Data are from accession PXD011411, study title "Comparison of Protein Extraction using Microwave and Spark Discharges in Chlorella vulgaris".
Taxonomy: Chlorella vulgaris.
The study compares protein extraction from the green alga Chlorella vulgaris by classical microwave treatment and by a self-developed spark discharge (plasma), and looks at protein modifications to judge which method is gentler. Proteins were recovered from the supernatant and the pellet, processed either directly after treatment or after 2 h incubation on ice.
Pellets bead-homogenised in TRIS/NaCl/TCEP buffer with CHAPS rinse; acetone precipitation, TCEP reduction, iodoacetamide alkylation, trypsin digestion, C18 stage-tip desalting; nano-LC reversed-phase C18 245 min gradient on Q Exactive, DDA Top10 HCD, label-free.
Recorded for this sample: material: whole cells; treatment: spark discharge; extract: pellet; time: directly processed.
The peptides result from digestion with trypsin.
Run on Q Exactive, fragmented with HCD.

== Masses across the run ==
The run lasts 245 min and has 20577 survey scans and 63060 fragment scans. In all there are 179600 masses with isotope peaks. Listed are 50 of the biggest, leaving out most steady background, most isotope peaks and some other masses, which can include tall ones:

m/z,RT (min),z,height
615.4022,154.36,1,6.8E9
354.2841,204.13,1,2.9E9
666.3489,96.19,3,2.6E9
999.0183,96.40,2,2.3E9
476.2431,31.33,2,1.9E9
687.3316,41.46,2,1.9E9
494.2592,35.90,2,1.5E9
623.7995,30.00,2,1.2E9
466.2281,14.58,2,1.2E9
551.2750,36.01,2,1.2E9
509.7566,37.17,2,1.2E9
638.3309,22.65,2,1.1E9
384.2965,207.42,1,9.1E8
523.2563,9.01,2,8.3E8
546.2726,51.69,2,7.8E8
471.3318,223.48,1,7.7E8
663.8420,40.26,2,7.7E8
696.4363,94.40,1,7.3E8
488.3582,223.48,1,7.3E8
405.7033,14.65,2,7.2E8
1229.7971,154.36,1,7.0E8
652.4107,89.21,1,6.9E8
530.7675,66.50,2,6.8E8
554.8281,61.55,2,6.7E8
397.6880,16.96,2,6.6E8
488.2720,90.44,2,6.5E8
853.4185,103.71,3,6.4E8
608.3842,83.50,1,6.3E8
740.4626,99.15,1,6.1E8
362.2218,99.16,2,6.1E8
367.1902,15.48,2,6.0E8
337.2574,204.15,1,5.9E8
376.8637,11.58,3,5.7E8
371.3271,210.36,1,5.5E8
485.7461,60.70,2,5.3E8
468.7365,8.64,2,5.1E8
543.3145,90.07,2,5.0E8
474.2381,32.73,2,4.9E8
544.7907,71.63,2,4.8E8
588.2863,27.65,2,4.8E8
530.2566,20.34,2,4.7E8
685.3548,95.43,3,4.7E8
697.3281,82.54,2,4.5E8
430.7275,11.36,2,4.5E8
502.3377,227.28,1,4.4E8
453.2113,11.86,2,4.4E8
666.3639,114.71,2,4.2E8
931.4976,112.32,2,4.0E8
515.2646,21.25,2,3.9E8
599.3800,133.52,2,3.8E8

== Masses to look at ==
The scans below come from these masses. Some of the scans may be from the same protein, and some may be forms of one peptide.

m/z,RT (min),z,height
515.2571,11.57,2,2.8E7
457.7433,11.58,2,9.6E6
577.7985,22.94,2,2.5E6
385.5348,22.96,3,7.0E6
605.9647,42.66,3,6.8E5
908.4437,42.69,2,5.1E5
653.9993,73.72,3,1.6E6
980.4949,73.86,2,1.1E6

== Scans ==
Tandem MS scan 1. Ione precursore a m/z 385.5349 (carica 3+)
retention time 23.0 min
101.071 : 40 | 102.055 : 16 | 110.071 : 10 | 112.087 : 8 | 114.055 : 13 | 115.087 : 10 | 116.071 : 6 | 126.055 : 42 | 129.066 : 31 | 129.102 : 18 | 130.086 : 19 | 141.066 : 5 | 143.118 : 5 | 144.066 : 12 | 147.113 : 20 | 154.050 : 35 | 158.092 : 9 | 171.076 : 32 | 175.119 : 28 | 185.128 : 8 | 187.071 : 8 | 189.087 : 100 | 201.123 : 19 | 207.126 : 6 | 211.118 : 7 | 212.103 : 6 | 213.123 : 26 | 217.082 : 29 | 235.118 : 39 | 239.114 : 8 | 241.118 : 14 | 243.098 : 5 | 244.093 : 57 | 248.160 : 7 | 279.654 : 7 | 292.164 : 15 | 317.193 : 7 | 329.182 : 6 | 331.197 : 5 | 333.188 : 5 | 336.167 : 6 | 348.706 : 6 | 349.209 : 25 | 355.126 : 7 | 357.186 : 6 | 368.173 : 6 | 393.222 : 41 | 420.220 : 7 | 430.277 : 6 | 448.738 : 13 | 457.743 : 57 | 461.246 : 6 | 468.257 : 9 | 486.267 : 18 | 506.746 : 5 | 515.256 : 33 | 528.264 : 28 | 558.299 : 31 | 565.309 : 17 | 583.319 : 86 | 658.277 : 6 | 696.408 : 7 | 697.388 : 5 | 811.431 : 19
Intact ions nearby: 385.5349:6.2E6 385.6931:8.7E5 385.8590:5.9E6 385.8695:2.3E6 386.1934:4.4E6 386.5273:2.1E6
Proposed sequence: (+26)-VDEARPNATR
Confidence: medium, 70%
Not ruled out: anything else, very low, 30%
Fragment annotation:
y1	175.119
y4	461.246
y5	558.299
y5++	279.654
y7++	393.222
y8++	457.743
y9++	515.256
b2	241.118
y1-NH3	158.092
y8-H2O++	448.738
y9-NH3++	506.746
a2	213.123
int. EAR	357.186
imm E	102.055
imm R-NH3	112.087

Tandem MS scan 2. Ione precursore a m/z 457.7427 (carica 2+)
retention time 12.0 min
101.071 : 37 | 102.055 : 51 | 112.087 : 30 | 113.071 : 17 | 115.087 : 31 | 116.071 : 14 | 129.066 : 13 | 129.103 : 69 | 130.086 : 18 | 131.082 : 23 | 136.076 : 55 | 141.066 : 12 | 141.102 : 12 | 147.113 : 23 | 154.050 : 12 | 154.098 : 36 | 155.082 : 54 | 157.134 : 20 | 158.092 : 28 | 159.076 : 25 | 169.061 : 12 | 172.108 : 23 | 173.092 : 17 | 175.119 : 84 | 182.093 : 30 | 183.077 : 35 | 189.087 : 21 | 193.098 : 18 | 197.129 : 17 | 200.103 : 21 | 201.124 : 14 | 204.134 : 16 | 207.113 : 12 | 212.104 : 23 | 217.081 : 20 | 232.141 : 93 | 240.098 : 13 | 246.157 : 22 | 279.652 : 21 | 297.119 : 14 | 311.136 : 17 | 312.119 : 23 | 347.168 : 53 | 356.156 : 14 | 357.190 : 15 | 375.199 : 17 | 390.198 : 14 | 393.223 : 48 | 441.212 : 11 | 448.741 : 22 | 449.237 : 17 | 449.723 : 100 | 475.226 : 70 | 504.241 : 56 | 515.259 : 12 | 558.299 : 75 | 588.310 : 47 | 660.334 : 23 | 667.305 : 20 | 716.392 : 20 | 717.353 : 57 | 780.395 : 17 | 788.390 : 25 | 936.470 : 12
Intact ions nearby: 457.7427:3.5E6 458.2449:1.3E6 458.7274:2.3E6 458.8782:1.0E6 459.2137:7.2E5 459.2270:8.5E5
Proposed sequence: EARPNATR
Confidence: very low, 25%
Not ruled out: anything else, medium, 75%
Fragment annotation:
y1	175.119
y5	558.299
y5++	279.652
y7++	393.223
b3	357.190
y1-NH3	158.092
b2-H2O	183.077
a1	102.055
a2	173.092
p-H2O++	448.741
imm R-NH3	112.087

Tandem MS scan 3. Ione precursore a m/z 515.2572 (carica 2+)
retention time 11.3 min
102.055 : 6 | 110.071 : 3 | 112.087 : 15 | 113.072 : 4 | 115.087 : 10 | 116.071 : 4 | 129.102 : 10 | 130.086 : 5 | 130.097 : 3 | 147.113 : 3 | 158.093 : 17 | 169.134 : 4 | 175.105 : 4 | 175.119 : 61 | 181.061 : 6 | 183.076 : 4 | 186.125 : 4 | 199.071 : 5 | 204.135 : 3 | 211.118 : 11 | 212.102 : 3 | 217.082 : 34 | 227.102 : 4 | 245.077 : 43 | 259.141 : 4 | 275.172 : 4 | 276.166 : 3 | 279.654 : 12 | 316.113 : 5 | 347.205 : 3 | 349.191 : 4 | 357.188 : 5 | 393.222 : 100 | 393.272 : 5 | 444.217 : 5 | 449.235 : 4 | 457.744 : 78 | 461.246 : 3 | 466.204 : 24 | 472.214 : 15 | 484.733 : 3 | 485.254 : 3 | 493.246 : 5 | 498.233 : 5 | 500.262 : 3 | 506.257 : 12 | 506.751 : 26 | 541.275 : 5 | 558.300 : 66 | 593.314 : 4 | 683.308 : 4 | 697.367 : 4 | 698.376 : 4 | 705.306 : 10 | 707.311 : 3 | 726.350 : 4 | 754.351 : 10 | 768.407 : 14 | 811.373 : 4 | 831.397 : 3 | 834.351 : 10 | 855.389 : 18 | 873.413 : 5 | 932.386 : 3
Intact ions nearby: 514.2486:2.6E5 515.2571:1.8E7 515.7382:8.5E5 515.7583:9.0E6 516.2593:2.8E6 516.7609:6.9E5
Proposed sequence: DEARPNATR
Confidence: high, 99%
Fragment annotation:
y1	175.119
y2	276.166
y3	347.205
y4	461.246
y5	558.300
y5++	279.654
y7++	393.222
y8++	457.744
b2	245.077
b3	316.113
b4	472.214
b6	683.308
b7	754.351
b8	855.389
y1-NH3	158.093
y2-NH3	259.141
y4-NH3	444.217
y5-NH3	541.275
y6-NH3	697.367
y6-NH3++	349.191
y7-NH3	768.407
y8-NH3++	449.235
a2	217.082
a7	726.350
p-H2O++	506.257
p-NH3++	506.751
int. PN	212.102
int. EAR	357.188
imm E	102.055
imm R-NH3	112.087

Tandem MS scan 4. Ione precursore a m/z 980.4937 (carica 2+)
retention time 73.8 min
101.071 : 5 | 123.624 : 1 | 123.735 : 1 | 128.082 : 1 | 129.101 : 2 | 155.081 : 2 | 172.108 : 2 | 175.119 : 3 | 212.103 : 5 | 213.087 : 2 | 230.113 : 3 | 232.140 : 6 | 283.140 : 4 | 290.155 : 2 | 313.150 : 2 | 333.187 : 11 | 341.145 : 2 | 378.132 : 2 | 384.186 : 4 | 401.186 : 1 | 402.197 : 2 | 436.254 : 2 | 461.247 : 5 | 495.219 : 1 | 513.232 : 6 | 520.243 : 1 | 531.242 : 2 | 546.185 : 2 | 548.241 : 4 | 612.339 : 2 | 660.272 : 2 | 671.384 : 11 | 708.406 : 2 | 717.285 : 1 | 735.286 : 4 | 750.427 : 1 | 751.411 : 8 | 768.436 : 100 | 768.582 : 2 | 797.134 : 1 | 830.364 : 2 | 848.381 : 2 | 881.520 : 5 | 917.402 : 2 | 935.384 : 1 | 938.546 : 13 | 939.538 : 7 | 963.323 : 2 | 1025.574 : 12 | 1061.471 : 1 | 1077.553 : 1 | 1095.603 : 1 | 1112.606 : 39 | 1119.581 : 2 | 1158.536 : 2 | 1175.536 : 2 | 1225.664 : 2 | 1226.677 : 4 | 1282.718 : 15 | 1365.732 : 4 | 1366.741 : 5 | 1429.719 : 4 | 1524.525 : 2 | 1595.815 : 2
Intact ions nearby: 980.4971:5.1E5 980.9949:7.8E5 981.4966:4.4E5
Proposed sequence: ATQTEM(ox)GISSGLPPLQTGR
Confidence: high, 99%
Fragment annotation:
y1	175.119
y2	232.140
y3	333.187
y4	461.247
y6	671.384
y7	768.436
y8	881.520
y9	938.546
y10	1025.574
y11	1112.606
y13	1282.718
b4	402.197
b5	531.242
b8	848.381
y7-H2O	750.427
y7-NH3	751.411
b2-H2O	155.081
b3-H2O	283.140
b4-H2O	384.186
b5-H2O	513.232
b6-H2O	660.272
b7-H2O	717.285
b8-H2O	830.364
b9-H2O	917.402
b12-NH3	1175.536
int. TQ-H2O	212.103
int. TQ	230.113
int. TEM(ox)	378.132
int. PPLQ	436.254
imm Q	101.071

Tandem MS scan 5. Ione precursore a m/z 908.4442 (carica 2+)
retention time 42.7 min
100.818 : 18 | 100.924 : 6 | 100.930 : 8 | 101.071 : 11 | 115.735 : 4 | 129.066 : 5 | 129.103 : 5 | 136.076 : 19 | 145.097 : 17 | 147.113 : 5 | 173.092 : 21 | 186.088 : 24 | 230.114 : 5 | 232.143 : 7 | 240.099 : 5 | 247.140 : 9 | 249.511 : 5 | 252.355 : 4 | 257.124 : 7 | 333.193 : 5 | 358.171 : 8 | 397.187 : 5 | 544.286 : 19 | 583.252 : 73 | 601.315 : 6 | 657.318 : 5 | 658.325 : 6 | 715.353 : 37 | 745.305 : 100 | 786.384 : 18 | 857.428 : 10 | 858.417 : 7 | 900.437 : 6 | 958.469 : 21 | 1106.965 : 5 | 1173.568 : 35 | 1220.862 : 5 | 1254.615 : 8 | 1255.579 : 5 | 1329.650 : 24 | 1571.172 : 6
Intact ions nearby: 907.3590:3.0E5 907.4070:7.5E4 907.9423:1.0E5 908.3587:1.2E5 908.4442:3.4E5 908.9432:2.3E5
Proposed sequence: TAGQQGVSQTAAGGGPNWK at M+1
Confidence: high, 99%
Fragment annotation:
y1	147.113
y2	333.193
y4	544.286
y5	601.315
y6	658.325
y7	715.353
y8	786.384
y12	1173.568
y14	1329.650
b2	173.092
b3	230.114
b4	358.171
b9	857.428
b10	958.469
y1-H2O	129.103
y13-H2O	1254.615
a2	145.097
int. AG	129.066
int. GQ	186.088
int. QQ	257.124
imm Q	101.071

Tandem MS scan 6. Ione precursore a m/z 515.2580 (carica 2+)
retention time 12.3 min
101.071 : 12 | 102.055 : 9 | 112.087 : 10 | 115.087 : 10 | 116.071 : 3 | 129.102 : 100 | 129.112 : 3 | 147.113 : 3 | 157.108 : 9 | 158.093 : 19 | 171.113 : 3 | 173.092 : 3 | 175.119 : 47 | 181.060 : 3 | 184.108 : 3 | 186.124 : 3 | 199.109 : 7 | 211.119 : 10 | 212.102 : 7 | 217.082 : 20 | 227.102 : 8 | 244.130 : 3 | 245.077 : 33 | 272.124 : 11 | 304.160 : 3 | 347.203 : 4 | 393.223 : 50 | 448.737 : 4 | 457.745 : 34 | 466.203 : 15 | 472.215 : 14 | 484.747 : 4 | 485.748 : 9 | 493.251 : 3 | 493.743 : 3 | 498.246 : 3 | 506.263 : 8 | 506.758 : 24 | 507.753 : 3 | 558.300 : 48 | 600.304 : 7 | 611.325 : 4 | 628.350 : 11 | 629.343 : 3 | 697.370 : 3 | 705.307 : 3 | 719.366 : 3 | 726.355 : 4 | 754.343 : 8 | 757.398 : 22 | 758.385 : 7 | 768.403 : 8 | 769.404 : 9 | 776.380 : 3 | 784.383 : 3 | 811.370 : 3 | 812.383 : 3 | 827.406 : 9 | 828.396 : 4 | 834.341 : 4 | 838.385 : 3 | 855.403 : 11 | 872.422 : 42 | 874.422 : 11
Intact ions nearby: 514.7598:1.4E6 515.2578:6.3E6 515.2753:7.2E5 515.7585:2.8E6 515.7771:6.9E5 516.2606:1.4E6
The same precursor as scan 3. Shared peaks include that scan's b4, b7, b8, y1, y3, y5, y7++ and y8++.
Proposed sequence: DEARPNATR
Confidence: high, 99%
Fragment annotation:
y1	175.119
y3	347.203
y5	558.300
y7++	393.223
y8++	457.745
b2	245.077
b4	472.215
b7	754.343
b8	855.403
y1-H2O	157.108
y1-NH3	158.093
y6-NH3	697.370
y7-NH3	768.403
y8-H2O++	448.737
a2	217.082
a7	726.355
a8	827.406
int. AT	173.092
int. PN-CO	184.108
int. PN	212.102
imm E	102.055
imm R-NH3	112.087
imm R	129.112

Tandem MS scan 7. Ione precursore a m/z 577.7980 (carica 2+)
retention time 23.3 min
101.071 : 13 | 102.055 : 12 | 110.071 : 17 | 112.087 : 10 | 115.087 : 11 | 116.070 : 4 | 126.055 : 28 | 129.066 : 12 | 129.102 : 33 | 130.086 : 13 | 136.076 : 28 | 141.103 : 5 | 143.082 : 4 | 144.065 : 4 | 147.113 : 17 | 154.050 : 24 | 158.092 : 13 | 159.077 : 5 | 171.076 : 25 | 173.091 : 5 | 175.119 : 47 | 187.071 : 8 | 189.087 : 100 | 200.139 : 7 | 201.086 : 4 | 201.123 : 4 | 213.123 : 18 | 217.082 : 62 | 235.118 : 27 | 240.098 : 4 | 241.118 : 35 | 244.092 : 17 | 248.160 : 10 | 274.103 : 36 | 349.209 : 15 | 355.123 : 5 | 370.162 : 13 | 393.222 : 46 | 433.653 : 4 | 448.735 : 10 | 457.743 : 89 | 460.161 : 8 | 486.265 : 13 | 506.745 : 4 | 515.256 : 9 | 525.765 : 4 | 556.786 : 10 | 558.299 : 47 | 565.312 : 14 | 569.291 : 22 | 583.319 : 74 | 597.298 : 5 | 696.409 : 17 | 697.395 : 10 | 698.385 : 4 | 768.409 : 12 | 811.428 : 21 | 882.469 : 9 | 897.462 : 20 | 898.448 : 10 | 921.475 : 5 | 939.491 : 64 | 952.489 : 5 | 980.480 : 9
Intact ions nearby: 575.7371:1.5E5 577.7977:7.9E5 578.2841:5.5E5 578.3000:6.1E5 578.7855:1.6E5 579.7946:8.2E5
Against scan 6, the neutral mass is about 125.08 Da heavier. Shared peaks include scan 6's y1, y5, y7++ and y8++. Shifted by that mass: that scan's b2 to 370.162 (b3 here), b4 to 597.298 (b5 here), b8 to 980.480 (b9 here).
Proposed sequence: (+26)-VDEARPNATR
Confidence: fairly high, 90%
Fragment annotation:
y1	175.119
y5	558.299
y7++	393.222
y8++	457.743
y9++	515.256
b2	241.118
b3	370.162
b5	597.298
b9	980.480
y1-NH3	158.092
y7-NH3	768.409
y8-H2O++	448.735
y9-NH3++	506.745
a2	213.123
a9	952.489
p-NH3++	569.291
imm E	102.055
imm R-NH3	112.087

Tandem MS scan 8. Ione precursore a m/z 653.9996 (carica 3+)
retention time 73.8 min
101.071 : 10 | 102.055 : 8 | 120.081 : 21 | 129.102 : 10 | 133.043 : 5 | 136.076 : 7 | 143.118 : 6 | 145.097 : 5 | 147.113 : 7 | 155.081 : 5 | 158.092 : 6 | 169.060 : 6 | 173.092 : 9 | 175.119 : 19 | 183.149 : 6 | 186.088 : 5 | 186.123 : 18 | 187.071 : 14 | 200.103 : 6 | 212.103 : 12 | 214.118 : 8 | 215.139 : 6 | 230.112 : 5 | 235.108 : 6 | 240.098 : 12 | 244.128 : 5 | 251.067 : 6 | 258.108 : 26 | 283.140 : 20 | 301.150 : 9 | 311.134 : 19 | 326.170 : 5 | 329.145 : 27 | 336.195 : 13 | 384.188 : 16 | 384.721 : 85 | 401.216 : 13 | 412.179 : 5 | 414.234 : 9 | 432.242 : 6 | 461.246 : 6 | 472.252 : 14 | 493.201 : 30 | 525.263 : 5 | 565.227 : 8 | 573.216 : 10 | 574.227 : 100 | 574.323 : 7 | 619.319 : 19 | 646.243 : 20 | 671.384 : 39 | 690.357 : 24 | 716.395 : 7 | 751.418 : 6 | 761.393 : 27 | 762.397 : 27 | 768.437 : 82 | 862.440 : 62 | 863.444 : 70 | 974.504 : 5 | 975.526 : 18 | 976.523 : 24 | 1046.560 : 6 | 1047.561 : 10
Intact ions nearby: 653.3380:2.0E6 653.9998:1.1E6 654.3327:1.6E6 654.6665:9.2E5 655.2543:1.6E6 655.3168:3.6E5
Same neutral mass as scan 4, in a different charge state and at about the same time. Recurring here: scan 4's y1, y4, y6 and y7.
Proposed sequence: ATQTEM(ox)GISSGLPPLQTGR
Confidence: fairly high, 90%
Fragment annotation:
y1	175.119
y4	461.246
y6	671.384
y6++	336.195
y7	768.437
y7++	384.721
b2	173.092
b3	301.150
y1-NH3	158.092
b2-H2O	155.081
b3-H2O	283.140
b4-H2O	384.188
a2	145.097
imm Q	101.071
imm E	102.055

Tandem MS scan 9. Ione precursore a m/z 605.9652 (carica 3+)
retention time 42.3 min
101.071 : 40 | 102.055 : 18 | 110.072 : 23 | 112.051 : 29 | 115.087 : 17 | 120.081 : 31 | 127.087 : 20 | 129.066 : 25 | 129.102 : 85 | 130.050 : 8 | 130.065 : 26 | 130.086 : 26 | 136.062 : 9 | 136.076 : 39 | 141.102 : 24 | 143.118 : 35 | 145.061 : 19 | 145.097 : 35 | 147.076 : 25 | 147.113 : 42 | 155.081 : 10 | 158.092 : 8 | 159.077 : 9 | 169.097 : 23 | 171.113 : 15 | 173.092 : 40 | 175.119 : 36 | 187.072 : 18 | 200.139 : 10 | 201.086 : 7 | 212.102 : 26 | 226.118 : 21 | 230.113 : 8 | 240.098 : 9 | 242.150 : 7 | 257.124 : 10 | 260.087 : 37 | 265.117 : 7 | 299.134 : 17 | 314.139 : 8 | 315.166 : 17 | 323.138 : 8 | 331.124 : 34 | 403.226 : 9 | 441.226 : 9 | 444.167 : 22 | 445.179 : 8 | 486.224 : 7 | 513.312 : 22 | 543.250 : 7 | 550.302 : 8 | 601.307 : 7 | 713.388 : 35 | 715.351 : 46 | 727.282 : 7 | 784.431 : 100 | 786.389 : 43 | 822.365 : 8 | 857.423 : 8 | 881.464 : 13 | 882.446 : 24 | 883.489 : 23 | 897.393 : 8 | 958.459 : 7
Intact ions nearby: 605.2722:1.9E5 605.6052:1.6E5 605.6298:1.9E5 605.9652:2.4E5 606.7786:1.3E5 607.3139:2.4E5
Proposed sequence: TAGQQGVSQTAAGGGPNWK at M+1
Confidence: high, 99%
Fragment annotation:
y1	147.113
y5	601.307
y7	715.351
y8	786.389
b2	173.092
b3	230.113
b5	486.224
b6	543.250
b10	958.459
y1-H2O	129.102
y1-NH3	130.086
b2-H2O	155.081
b3-H2O	212.102
a2	145.097
int. AGQ	257.124
int. VSQ	315.166
imm Q	101.071

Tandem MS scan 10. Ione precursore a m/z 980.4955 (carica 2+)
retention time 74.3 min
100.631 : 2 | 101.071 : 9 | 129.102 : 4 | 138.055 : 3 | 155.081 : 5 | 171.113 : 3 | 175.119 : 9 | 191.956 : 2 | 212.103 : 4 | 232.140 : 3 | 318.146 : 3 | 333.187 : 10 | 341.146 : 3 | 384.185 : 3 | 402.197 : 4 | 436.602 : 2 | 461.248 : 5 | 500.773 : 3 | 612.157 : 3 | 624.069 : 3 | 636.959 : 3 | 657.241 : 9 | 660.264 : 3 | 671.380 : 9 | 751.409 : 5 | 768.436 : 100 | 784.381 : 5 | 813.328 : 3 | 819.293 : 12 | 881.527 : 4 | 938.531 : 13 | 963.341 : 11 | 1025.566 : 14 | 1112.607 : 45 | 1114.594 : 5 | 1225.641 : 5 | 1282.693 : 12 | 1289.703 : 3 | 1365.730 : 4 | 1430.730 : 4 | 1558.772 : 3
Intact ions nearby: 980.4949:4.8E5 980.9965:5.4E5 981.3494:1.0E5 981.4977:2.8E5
The same neutral mass as scan 8, in a different charge state. Shared peaks include that scan's y1, y4, y6 and y7.
Proposed sequence: ATQTEM(ox)GISSGLPPLQTGR
Confidence: high, 99%
Fragment annotation:
y1	175.119
y2	232.140
y3	333.187
y4	461.248
y6	671.380
y7	768.436
y8	881.527
y9	938.531
y10	1025.566
y11	1112.607
y13	1282.693
y15	1558.772
b4	402.197
y7-NH3	751.409
b2-H2O	155.081
b4-H2O	384.185
b6-H2O	660.264
b8-CH4SO	784.381
int. GI	171.113
int. M(ox)GI	318.146
imm Q	101.071

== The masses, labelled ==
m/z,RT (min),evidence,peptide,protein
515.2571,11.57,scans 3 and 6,DEARPNATR,hiC12
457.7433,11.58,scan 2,EARPNATR (only a guess),"hiC12, if the peptide is right"
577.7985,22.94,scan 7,(+26)-VDEARPNATR,hiC12
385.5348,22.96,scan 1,(+26)-VDEARPNATR (uncertain),"hiC12, if the peptide is right"
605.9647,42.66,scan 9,TAGQQGVSQTAAGGGPNWK at M+1,"NADH dehydrogenase [ubiquinone] iron-sulfur protein 4, mitochondrial (A0A9D4YZK4)"
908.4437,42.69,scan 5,TAGQQGVSQTAAGGGPNWK at M+1,"NADH dehydrogenase [ubiquinone] iron-sulfur protein 4, mitochondrial (A0A9D4YZK4)"
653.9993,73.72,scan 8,ATQTEM(ox)GISSGLPPLQTGR,"NADH dehydrogenase [ubiquinone] iron-sulfur protein 4, mitochondrial (A0A9D4YZK4)"
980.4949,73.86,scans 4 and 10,ATQTEM(ox)GISSGLPPLQTGR,"NADH dehydrogenase [ubiquinone] iron-sulfur protein 4, mitochondrial (A0A9D4YZK4)"

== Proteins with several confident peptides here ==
- Scans 3, 6 and 7: 2 peptides of Antifreeze protein (hiC12, Q9SLP7). These scans cover residues 95-104 of its 104 residues. Scans 1 and 2 may belong here too.
- Scans 4, 5, 8, 9 and 10: 2 peptides of NADH dehydrogenase [ubiquinone] iron-sulfur protein 4, mitochondrial (D9Q98_002728, A0A9D4YZK4). These scans cover residues 18-36 and 46-64 of its 158 residues.